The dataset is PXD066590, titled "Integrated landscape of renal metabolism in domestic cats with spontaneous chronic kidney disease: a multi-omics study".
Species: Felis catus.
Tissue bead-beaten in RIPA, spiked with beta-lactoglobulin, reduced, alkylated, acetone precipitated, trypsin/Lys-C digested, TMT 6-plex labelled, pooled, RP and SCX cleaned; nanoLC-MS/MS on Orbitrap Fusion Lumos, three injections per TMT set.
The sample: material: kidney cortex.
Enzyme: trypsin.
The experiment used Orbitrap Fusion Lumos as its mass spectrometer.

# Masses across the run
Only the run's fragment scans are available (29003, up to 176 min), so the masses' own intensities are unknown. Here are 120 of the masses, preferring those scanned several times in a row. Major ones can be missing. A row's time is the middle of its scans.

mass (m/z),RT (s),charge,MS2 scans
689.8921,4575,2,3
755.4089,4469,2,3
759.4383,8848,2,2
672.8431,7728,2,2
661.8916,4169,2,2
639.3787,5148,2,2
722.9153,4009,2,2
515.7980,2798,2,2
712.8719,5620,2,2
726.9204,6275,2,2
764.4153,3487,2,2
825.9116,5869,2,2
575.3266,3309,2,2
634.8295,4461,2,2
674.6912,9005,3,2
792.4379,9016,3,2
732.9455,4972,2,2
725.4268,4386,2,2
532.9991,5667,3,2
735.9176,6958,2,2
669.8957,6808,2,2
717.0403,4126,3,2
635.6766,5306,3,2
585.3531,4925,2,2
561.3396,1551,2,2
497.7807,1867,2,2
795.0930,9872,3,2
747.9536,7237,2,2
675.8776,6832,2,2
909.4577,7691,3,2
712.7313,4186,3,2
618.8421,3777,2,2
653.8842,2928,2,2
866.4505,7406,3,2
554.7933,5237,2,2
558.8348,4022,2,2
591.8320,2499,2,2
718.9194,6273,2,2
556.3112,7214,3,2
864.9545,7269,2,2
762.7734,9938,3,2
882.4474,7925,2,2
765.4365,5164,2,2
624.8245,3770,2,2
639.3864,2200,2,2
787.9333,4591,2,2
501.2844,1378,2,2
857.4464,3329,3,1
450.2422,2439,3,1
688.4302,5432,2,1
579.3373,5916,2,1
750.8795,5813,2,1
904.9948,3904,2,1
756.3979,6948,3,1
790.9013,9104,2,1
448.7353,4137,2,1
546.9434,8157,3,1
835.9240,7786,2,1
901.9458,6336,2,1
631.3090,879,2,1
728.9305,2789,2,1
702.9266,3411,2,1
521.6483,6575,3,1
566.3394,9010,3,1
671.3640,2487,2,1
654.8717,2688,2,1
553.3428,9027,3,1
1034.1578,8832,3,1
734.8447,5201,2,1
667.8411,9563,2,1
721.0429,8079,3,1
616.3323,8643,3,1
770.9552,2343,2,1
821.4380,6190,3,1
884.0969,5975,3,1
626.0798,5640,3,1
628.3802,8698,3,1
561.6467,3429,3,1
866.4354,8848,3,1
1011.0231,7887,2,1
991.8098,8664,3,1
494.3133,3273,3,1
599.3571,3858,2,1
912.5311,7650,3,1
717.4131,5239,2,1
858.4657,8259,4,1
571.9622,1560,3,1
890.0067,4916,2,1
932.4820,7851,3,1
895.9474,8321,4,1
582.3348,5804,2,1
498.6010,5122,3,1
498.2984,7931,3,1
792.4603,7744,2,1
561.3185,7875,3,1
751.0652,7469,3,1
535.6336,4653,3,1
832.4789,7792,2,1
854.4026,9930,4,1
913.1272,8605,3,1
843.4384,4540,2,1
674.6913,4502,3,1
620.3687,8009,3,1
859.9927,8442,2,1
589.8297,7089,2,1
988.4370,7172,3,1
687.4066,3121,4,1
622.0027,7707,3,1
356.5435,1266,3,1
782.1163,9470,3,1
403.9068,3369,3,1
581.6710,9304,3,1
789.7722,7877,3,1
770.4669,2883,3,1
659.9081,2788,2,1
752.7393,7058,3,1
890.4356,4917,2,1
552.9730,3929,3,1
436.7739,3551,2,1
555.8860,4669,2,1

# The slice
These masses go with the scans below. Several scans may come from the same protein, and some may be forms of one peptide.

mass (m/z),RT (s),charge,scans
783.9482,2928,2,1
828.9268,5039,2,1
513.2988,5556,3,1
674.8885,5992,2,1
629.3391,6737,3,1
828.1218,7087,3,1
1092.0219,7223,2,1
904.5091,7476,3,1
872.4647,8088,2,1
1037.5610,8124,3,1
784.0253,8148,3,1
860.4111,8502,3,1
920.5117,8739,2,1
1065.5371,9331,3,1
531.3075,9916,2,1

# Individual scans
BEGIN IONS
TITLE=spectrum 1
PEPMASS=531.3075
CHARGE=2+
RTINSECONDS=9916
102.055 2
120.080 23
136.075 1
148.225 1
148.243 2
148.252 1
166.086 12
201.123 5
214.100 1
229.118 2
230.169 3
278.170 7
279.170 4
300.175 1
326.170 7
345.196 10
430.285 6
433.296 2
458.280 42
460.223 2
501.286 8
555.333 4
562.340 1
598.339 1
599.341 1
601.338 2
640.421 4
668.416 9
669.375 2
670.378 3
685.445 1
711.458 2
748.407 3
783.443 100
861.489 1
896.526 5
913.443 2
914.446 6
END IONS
Peak identities:
783.44  b5
458.28  b2
120.08  immonium F
166.09  y1
345.20  b1
668.42  b4
326.17  int PLD
430.29  a2
201.12  int LD-CO
896.53  b6
279.17  y2
555.33  b3
640.42  a4
230.17  intact tag
229.12  int LD
Sequence: [TMT6plex]-DLPLDLF
Conf.: high, 99%
Source protein: Ribokinase (RBKS, A0ABI7X180)

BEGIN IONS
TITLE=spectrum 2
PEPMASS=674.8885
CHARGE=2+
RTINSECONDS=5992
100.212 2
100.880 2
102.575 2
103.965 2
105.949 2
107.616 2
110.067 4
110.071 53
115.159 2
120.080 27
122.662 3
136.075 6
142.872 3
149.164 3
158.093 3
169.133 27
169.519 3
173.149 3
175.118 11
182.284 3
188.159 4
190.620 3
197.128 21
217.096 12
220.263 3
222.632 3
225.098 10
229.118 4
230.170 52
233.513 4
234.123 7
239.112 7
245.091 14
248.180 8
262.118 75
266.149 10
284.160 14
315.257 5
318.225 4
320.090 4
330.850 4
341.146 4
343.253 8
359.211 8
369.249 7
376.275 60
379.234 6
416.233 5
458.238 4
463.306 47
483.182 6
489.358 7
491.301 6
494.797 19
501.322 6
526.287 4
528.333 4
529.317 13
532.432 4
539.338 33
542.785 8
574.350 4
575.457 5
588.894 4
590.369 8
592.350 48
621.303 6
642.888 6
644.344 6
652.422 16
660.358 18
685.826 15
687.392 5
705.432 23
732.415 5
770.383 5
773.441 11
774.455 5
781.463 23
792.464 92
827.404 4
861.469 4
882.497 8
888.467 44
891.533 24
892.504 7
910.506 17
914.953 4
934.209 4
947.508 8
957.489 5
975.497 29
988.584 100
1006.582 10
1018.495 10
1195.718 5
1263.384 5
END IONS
Peak identities:
988.58  y7
792.46  y5
262.12  b2
376.28  y1
230.17  intact tag
592.35  y3
463.31  y2
169.13  int VP-CO
120.08  immonium F
891.53  y6
705.43  y4
197.13  int VP
494.80  y7 2+
284.16  int PVS
245.09  b2-NH3
266.15  int PVS-H2O
234.12  a2
644.34  b6
774.46  y5-H2O
526.29  int PVSLE
458.24  b4
Sequence: FNVPVSLESK[TMT6plex]
Conf.: high, 99%
Source protein: SAP domain-containing protein (SARNP, A0ABI7ZEJ0)

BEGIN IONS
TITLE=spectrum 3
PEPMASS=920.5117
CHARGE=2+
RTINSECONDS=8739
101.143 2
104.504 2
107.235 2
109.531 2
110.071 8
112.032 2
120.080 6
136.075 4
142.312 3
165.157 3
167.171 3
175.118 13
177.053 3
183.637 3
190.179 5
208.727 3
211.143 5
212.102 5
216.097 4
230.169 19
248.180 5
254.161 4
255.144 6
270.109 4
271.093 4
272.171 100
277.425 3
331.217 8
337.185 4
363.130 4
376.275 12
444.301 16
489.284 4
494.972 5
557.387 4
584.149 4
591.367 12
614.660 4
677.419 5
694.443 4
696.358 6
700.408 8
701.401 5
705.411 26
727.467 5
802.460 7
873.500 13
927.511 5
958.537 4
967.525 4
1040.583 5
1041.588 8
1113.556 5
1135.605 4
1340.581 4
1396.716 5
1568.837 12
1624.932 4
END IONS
Peak identities:
272.17  y2
705.41  b4
230.17  intact tag
444.30  b2
175.12  y1
873.50  b6
591.37  b3
1568.84  b13
1041.59  b8
331.22  b1
802.46  b5
255.14  y2-NH3
120.08  immonium F
677.42  a4
1396.72  y13
212.10  int NP
1135.61  y11
967.53  y9
337.19  int PAPA
254.16  y2-H2O
Sequence: [TMT6plex]-TLFNPAPAIADLDPR
Conf.: high, 99%
Source protein: Ribokinase (RBKS, A0ABI7X180)

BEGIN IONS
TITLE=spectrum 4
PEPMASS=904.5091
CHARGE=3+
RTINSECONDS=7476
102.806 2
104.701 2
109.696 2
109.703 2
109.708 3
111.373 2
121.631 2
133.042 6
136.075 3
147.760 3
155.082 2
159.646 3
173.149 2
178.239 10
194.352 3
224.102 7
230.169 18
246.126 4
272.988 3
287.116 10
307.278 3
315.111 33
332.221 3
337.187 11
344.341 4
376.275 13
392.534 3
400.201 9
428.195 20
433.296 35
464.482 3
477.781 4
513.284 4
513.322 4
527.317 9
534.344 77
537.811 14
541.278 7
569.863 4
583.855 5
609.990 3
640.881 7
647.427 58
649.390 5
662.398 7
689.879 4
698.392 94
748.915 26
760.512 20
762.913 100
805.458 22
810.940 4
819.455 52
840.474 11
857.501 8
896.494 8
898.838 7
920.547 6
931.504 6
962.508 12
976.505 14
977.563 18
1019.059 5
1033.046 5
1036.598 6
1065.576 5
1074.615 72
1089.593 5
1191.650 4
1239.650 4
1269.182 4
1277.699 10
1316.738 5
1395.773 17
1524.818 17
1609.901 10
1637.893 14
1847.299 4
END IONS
Peak identities:
762.91  b11 2+
698.39  b10 2+
534.34  y3
1074.62  y8
647.43  y4
819.46  b12 2+
433.30  y2
315.11  int PGC[Carbamidomethyl]
760.51  y5
428.20  int LPGC[Carbamidomethyl]
977.56  y7
230.17  intact tag
1395.77  b10
1524.82  b11
537.81  y8 2+
976.51  b15 2+
1637.89  b12
376.28  y1
840.47  b5-NH3
1609.90  a12
527.32  b7 2+
857.50  b5
896.49  b14 2+
541.28  int PGC[Carbamidomethyl]II
640.88  b9 2+
898.84  parent-NH3 3+
920.55  y6
1036.60  b7-NH3
133.04  immonium C(cam)
583.86  b8 2+
1089.59  b17 2+
1316.74  y10
1033.05  b16 2+
689.88  b10-NH3 2+
477.78  b6 2+
810.94  b12-NH3 2+
155.08  int PG
Sequence: [TMT6plex]-TQLREPVLNDELPGC[Carbamidomethyl]IITGK[TMT6plex]
Conf.: high, 99%
Source protein: Dimethylaniline monooxygenase [N-oxide-forming] (FMO1, A0ABI7WAA9)

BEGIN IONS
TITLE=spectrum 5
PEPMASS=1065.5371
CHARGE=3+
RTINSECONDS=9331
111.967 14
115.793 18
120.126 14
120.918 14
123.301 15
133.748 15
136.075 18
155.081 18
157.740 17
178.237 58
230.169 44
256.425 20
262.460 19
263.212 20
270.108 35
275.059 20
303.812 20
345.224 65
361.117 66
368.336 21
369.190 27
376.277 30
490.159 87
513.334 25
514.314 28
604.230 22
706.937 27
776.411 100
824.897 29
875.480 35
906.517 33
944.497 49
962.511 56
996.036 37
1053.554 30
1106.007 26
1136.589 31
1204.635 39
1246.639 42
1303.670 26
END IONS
Peak identities:
776.41  b5
345.22  y3
962.51  b7
944.50  b7-H2O
230.17  intact tag
1204.64  b9
875.48  b6
1136.59  y10
824.90  y16 2+
514.31  b3
136.08  immonium Y
Sequence: [TMT6plex]-GLNFDVSLEVGQGPGAGDDTEVYIADLGR as its M+1 isotope
Conf.: fairly high, 90%
Source protein: Polymeric immunoglobulin receptor (PIGR, A0ABI7W8F2)

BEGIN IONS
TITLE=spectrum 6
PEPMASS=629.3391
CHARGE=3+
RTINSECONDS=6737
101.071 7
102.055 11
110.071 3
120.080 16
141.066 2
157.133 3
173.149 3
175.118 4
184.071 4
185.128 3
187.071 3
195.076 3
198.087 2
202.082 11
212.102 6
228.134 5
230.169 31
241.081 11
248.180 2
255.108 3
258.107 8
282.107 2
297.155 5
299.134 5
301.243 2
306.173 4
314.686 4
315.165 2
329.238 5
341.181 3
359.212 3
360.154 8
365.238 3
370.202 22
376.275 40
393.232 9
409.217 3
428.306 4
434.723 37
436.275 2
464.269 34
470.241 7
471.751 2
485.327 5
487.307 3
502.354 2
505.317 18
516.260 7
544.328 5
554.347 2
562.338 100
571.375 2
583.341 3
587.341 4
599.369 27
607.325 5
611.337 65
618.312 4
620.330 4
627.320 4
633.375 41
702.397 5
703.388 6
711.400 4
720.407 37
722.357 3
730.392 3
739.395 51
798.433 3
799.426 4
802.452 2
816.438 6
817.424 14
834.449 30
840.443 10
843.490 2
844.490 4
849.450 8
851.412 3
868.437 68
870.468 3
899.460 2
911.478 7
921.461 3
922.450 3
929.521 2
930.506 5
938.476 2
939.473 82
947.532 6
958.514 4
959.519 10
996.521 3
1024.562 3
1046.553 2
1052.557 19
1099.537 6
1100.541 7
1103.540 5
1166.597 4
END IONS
Peak identities:
562.34  y3
939.47  b6
868.44  b5
611.34  b3
739.40  b4
633.38  y4
376.28  y1
720.41  y5
464.27  b2
230.17  intact tag
834.45  y6
1052.56  b7
505.32  y2
120.08  immonium F
817.42  y6-NH3
202.08  int NS
102.06  immonium E
840.44  a5
393.23  b1
258.11  int QE
911.48  a6
101.07  immonium Q
816.44  y6-H2O
947.53  y7
228.13  int LN
544.33  y3-H2O
297.16  int LNS-H2O
930.51  y7-NH3
702.40  y5-H2O
1166.60  b8
184.07  int NS-H2O
711.40  a4
583.34  a3
921.46  b6-H2O
1024.56  a7
922.45  b6-NH3
365.24  a1
409.22  y6-NH3 2+
157.13  int AL-CO
851.41  b5-NH3
487.31  y2-H2O
185.13  int AL
187.07  int GE
436.28  a2
929.52  y7-H2O
315.17  int LNS
Sequence: [TMT6plex]-YAFQEALNSAGEK[TMT6plex]
Conf.: high, 99%
Source protein: Thioredoxin domain-containing protein (A0ABI7Z5B6)

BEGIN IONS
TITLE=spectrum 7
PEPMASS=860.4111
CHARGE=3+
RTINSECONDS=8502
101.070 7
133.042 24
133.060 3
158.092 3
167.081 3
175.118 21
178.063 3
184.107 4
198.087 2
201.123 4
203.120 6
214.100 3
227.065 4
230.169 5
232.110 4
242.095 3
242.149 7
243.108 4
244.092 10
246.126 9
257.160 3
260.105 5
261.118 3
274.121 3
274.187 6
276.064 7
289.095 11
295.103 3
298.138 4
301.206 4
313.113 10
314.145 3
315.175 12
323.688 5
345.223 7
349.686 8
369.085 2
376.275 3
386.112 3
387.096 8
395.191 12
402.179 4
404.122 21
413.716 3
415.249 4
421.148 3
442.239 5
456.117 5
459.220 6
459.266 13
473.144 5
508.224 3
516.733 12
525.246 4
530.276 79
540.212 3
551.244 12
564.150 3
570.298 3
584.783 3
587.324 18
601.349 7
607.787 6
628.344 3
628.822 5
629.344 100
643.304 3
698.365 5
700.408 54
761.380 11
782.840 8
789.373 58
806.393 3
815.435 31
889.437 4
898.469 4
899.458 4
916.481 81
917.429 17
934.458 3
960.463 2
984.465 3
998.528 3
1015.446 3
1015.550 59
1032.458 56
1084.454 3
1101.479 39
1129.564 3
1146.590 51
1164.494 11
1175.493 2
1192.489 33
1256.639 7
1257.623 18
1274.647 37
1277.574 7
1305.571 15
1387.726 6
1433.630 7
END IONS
Peak identities:
629.34  b5
916.48  y8
530.28  b4
1015.55  y9
789.37  b6
1032.46  b8
700.41  y6
1146.59  y10
1274.65  y11
1192.49  b9
815.44  y7
133.04  immonium C(cam)
175.12  y1
404.12  int C[Carbamidomethyl]QD
587.32  y5
1257.62  y11-NH3
917.43  b7
1305.57  b10
459.27  y4
761.38  a6
1164.49  a9
289.10  int C[Carbamidomethyl]Q
244.09  int QD
246.13  int C[Carbamidomethyl]I-CO
345.22  y3
101.07  immonium Q
601.35  a5
1277.57  a10
1433.63  b11
276.06  int DC[Carbamidomethyl]
242.15  int IQ
1256.64  y11-H2O
274.19  y2
1387.73  y12
230.17  intact tag
260.11  int VC[Carbamidomethyl]
628.82  y11-H2O 2+
442.24  y4-NH3
243.11  int QN
889.44  a7
402.18  int C[Carbamidomethyl]IQ
415.25  b3
232.11  int VC[Carbamidomethyl]-CO
301.21  b1
899.46  y8-NH3
898.47  y8-H2O
201.12  int VT
570.30  y5-NH3
998.53  y9-NH3
564.15  int C[Carbamidomethyl]QDC[Carbamidomethyl]
1129.56  y10-NH3
158.09  y1-NH3
314.15  int QNA
257.16  y2-NH3
274.12  int C[Carbamidomethyl]I
Sequence: [TMT6plex]-AGGDVC[Carbamidomethyl]QDC[Carbamidomethyl]IQMVTDIQNAVR
Conf.: high, 99%
Source protein: Prosaposin (PSAP, A0ABI7YHN0)

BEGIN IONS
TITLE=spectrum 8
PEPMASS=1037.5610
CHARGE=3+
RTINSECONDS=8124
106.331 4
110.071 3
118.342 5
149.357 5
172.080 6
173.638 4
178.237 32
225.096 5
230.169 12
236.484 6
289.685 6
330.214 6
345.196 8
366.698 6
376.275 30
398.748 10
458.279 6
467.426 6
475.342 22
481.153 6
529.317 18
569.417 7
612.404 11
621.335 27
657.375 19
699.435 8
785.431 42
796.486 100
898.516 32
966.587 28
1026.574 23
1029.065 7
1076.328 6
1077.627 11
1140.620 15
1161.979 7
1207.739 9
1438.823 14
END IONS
Peak identities:
796.49  y5
785.43  b5
898.52  b6
376.28  y1
966.59  y7
1026.57  b7
475.34  y2
657.38  b4
529.32  b3
1140.62  b8
1438.82  y12
230.17  intact tag
612.40  y3
1077.63  y8-NH3
398.75  y5 2+
1207.74  y9
699.44  y4
345.20  b1
458.28  b2
225.10  int SH
110.07  immonium H
Sequence: [TMT6plex]-DIAQQLQNTC[Carbamidomethyl]ASLGSSIQGLPSHVK[TMT6plex]
Conf.: high, 99%
Source protein: Perilipin (PLIN3, A0ABI8AS21)

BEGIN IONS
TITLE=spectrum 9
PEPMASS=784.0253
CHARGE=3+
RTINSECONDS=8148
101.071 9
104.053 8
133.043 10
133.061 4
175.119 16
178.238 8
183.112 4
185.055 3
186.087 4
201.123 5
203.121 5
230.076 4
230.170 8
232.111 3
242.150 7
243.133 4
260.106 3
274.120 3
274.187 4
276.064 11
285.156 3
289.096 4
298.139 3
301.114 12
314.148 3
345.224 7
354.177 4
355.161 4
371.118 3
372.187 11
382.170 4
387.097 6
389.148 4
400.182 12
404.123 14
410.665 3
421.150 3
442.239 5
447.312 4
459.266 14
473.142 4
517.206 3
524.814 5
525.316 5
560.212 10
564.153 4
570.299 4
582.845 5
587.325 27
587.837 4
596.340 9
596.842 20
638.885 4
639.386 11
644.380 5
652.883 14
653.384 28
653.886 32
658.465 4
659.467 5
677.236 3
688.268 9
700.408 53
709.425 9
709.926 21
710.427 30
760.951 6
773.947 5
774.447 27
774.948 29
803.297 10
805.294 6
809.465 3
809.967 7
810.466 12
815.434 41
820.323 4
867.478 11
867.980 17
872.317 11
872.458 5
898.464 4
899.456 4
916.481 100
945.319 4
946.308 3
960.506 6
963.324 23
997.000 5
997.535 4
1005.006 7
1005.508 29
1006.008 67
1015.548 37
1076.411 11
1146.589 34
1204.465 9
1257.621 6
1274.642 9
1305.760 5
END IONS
Compared with scan 7, the neutral mass is about 229.16 Da lighter. The peaks in common include scan 7's y4, y5, y6, y7, y8, y9, y10 and y11. Moved by the same mass: that scan's b3 to 186.09, b4 to 301.11, b5 to 400.18, b6 to 560.21, b7 to 688.27.
Peak identities:
916.48  y8
700.41  y6
815.43  y7
1015.55  y9
1146.59  y10
587.33  y5
963.32  b9
175.12  y1
459.27  y4
404.12  int C[Carbamidomethyl]QD
301.11  b4
400.18  b5
276.06  int DC[Carbamidomethyl]
372.19  a5
1076.41  b10
803.30  b8
560.21  b6
133.04  immonium C(cam)
101.07  a2
688.27  b7
1204.47  b11
1274.64  y11
104.05  immonium M
345.22  y3
242.15  int IQ
1257.62  y11-NH3
442.24  y4-NH3
201.12  int VT
186.09  b3
389.15  int DC[Carbamidomethyl]I
945.32  b9-H2O
274.19  y2
564.15  int C[Carbamidomethyl]QDC[Carbamidomethyl]
230.08  int GGD
289.10  int C[Carbamidomethyl]Q
997.54  y9-H2O
382.17  b5-H2O
898.46  y8-H2O
570.30  y5-NH3
899.46  y8-NH3
183.11  int VT-H2O
274.12  int C[Carbamidomethyl]I
946.31  b9-NH3
517.21  int QDC[Carbamidomethyl]I
232.11  int VC[Carbamidomethyl]-CO
260.11  int VC[Carbamidomethyl]
285.16  int NAV
Sequence: AGGDVC[Carbamidomethyl]QDC[Carbamidomethyl]IQMVTDIQNAVR
Conf.: high, 99%
Source protein: Prosaposin (PSAP, A0ABI7YHN0)

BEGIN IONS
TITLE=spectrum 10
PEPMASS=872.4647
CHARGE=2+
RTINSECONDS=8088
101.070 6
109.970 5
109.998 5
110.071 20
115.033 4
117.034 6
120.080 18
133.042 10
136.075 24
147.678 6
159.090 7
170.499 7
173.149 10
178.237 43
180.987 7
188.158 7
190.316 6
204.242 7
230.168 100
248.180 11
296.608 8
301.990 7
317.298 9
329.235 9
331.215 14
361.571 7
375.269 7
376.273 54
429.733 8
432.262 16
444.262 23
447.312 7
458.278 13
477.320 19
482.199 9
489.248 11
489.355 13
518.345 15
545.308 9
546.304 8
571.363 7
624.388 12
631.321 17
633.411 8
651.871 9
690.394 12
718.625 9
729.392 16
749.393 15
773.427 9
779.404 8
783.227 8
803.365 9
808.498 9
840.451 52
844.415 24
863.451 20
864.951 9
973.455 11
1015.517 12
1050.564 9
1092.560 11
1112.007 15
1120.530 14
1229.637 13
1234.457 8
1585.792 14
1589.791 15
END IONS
Peak identities:
230.17  intact tag
376.27  y1
844.42  b6
444.26  b2
863.45  parent-H2O 2+
477.32  y2
120.08  immonium F
729.39  b5
1120.53  b8
624.39  y3
1015.52  y6
973.46  b7
329.24  b1
545.31  a3
Sequence: [TMT6plex]-VDEGVDEFFTK[TMT6plex]
Conf.: high, 99%
Source protein: Capping protein regulator and myosin 1 linker 1 (CARMIL1, A0ABI7YL61)

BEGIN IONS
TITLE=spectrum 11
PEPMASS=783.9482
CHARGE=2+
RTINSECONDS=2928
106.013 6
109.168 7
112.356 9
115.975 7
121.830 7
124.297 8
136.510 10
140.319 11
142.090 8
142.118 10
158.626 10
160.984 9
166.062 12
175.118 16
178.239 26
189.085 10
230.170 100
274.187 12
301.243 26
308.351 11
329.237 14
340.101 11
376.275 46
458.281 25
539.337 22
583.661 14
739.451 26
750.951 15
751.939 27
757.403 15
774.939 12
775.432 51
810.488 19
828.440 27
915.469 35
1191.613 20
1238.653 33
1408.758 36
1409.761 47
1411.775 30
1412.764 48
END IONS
Peak identities:
230.17  intact tag
775.43  parent-NH3 2+
376.28  y1
915.47  b7
1238.65  y9
828.44  b6
739.45  y4
301.24  a1
458.28  b2
539.34  y2
1191.61  b9
810.49  y5
757.40  b5
329.24  b1
774.94  parent-H2O 2+
Sequence: [TMT6plex]-VENGQASLYK[TMT6plex]
Conf.: high, 99%
Source protein: Dimethylaniline monooxygenase [N-oxide-forming] (FMO1, A0ABI7WAA9)

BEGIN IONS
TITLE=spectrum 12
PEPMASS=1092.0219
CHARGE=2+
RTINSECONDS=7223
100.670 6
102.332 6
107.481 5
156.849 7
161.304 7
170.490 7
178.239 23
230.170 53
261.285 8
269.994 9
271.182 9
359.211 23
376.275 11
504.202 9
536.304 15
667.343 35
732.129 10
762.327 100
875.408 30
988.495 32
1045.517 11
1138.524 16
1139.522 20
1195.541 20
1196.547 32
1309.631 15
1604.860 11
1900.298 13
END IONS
Peak identities:
762.33  b4
230.17  intact tag
667.34  y3
988.50  b6
875.41  b5
359.21  b1
1139.52  y8 isotope
1195.54  y9
1138.52  y8
536.30  y2
1045.52  b7
376.28  y1
Sequence: [TMT6plex]-EQC[Carbamidomethyl]DLLGPGMADMC[Carbamidomethyl]K[TMT6plex]
Conf.: high, 99%
Source protein: Prosaposin (PSAP, A0ABI7YHN0)

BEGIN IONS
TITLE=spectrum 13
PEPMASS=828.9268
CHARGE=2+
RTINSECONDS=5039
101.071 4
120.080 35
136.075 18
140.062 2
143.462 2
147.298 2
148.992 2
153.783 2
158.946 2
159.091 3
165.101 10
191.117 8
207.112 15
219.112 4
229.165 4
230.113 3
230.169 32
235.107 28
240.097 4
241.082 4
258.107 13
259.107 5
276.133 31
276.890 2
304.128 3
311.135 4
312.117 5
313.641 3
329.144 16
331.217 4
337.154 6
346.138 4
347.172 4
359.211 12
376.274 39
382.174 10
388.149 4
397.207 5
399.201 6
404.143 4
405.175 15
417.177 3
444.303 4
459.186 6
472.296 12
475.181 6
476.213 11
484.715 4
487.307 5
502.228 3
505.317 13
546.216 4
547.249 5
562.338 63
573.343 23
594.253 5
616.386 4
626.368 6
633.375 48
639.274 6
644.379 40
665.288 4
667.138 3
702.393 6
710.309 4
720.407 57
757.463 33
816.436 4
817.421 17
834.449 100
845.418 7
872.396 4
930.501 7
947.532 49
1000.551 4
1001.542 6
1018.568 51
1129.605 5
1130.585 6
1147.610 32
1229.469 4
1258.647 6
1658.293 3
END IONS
Relative to scan 6, the neutral mass is about 229.16 Da lighter. Recurring here: that scan's y1, y2, y3, y4, y5, y6 and y7. Moved by the same mass: scan 6's b2 to 235.11, b3 to 382.17, b5 to 639.27, b6 to 710.31.
Peak identities:
834.45  y6
562.34  y3
720.41  y5
1018.57  y8
947.53  y7
633.38  y4
376.27  y1
120.08  immonium F
1147.61  y9
230.17  intact tag
276.13  int FQ
235.11  b2
136.08  immonium Y
817.42  y6-NH3
329.14  int QEA
207.11  a2
405.18  int FQE
258.11  int QE
505.32  y2
476.21  int AFQE
382.17  b3
191.12  int AF-CO
930.50  y7-NH3
1258.65  y10-NH3
702.39  y5-H2O
639.27  b5
1130.59  y9-NH3
1001.54  y8-NH3
1129.61  y9-H2O
487.31  y2-H2O
710.31  b6
347.17  int AFQ
101.07  immonium Q
311.14  int QEA-H2O
240.10  int QE-H2O
816.44  y6-H2O
1000.55  y8-H2O
219.11  int AF
230.11  int QE-CO
Sequence: YAFQEALNSAGEK[TMT6plex]
Conf.: high, 99%
Source protein: Thioredoxin domain-containing protein (A0ABI7Z5B6)

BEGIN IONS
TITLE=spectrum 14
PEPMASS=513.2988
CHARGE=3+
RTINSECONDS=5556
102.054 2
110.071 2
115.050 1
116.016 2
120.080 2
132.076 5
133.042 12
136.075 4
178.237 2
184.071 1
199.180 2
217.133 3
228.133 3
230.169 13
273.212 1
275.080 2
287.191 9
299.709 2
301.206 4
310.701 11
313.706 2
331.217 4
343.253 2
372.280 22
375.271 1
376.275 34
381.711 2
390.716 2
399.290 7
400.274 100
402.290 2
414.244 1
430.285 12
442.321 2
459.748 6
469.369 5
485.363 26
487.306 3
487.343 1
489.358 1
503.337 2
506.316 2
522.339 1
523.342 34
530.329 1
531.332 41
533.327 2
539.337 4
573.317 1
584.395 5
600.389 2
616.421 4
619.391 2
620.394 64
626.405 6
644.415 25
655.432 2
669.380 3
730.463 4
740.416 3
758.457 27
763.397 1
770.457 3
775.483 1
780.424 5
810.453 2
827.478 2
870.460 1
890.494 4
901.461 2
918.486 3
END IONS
Peak identities:
620.39  y3
531.33  b3
376.28  y1
523.34  y2
758.46  b5
644.42  b4
230.17  intact tag
430.29  b2
133.04  immonium C(cam)
310.70  y3 2+
626.41  b4-H2O
780.42  y4
331.22  b1
616.42  a4
730.46  a5
890.49  a6
918.49  b6
228.13  int IN
506.32  y2-NH3
120.08  immonium F
901.46  b6-NH3
390.72  y4 2+
275.08  int NC[Carbamidomethyl]
402.29  a2
503.34  a3
763.40  y4-NH3
Sequence: [TMT6plex]-TVTINC[Carbamidomethyl]PFK[TMT6plex]
Conf.: high, 99%
Source protein: Polymeric immunoglobulin receptor (PIGR, A0ABI7W8F2)

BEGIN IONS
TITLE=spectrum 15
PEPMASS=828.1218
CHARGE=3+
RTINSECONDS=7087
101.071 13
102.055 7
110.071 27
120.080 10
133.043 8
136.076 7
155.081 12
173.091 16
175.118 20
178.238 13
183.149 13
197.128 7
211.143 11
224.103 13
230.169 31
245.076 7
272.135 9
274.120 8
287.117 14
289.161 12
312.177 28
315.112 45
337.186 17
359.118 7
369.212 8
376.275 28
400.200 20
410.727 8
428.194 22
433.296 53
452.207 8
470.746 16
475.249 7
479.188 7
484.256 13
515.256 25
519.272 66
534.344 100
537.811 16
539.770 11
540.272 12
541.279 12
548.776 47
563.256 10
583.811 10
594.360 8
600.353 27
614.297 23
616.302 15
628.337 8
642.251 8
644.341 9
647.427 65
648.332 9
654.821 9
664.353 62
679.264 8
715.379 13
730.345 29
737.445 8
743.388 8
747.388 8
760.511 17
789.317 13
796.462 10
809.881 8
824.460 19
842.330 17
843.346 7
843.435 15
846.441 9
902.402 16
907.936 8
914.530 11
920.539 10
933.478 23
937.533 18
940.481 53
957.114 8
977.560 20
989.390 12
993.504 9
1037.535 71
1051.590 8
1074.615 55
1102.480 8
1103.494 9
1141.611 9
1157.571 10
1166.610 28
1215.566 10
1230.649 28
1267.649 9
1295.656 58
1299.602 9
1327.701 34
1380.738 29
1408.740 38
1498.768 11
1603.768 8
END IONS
Relative to scan 4, this peptide measures about 229.16 Da lighter. Shared peaks include that scan's y2, y3, y4, y5, y6, y7, y8 and y8 2+. Moved by the same mass, divided by the ion's charge: scan 4's b5 to 628.34, b10 to 1166.61, b10 2+ to 583.81, b11 to 1295.66, b11 2+ to 648.33.
Peak identities:
534.34  y3
647.43  y4
1295.66  b11
1074.62  y8
433.30  y2
315.11  int PGC[Carbamidomethyl]
1408.74  b12
230.17  intact tag
1380.74  a12
1166.61  b10
376.28  y1
428.19  int LPGC[Carbamidomethyl]
977.56  y7
824.46  b7
760.51  y5
537.81  y8 2+
101.07  immonium Q
541.28  int PGC[Carbamidomethyl]II
583.81  b10 2+
920.54  y6
796.46  a7
648.33  b11 2+
1051.59  b9
133.04  immonium C(cam)
628.34  b5
102.06  immonium E
359.12  int NDE
Sequence: TQLREPVLNDELPGC[Carbamidomethyl]IITGK[TMT6plex]
Conf.: high, 99%
Source protein: Dimethylaniline monooxygenase [N-oxide-forming] (FMO1, A0ABI7WAA9)

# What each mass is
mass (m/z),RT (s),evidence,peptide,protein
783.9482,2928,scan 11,[TMT6plex]-VENGQASLYK[TMT6plex],FMO1
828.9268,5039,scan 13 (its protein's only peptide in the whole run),YAFQEALNSAGEK[TMT6plex],Thioredoxin domain-containing protein (A0ABI7Z5B6) (rests on one peptide)
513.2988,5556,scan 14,[TMT6plex]-TVTINC[Carbamidomethyl]PFK[TMT6plex],PIGR
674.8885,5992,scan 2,FNVPVSLESK[TMT6plex],SARNP
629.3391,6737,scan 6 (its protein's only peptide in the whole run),[TMT6plex]-YAFQEALNSAGEK[TMT6plex],Thioredoxin domain-containing protein (A0ABI7Z5B6) (rests on one peptide)
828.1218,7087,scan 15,TQLREPVLNDELPGC[Carbamidomethyl]IITGK[TMT6plex],FMO1
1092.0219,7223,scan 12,[TMT6plex]-EQC[Carbamidomethyl]DLLGPGMADMC[Carbamidomethyl]K[TMT6plex],PSAP
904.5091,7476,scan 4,[TMT6plex]-TQLREPVLNDELPGC[Carbamidomethyl]IITGK[TMT6plex],FMO1
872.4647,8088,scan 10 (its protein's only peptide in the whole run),[TMT6plex]-VDEGVDEFFTK[TMT6plex],CARMIL1 (rests on one peptide)
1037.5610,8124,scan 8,[TMT6plex]-DIAQQLQNTC[Carbamidomethyl]ASLGSSIQGLPSHVK[TMT6plex],PLIN3
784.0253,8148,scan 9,AGGDVC[Carbamidomethyl]QDC[Carbamidomethyl]IQMVTDIQNAVR,PSAP
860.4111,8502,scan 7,[TMT6plex]-AGGDVC[Carbamidomethyl]QDC[Carbamidomethyl]IQMVTDIQNAVR,PSAP
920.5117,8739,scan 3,[TMT6plex]-TLFNPAPAIADLDPR,RBKS
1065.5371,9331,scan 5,[TMT6plex]-GLNFDVSLEVGQGPGAGDDTEVYIADLGR as its M+1 isotope,PIGR
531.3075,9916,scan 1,[TMT6plex]-DLPLDLF,RBKS

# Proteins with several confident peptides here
- Scans 1 and 3: 2 peptides of Ribokinase (RBKS, A0ABI7X180). These scans cover residues 352-366 and 494-500 of its 500 residues.
- Scans 4, 11 and 15: 2 peptides of Dimethylaniline monooxygenase [N-oxide-forming] (FMO1, A0ABI7WAA9). These scans cover residues 277-296 and 345-354 of its 532 residues.
- Scans 5 and 14: 2 peptides of Polymeric immunoglobulin receptor (PIGR, A0ABI7W8F2). These scans cover residues 118-155 of its 760 residues.
- Scans 7, 9 and 12: 2 peptides of Prosaposin (PSAP, A0ABI7YHN0). These scans cover residues 240-260 and 275-289 of its 571 residues.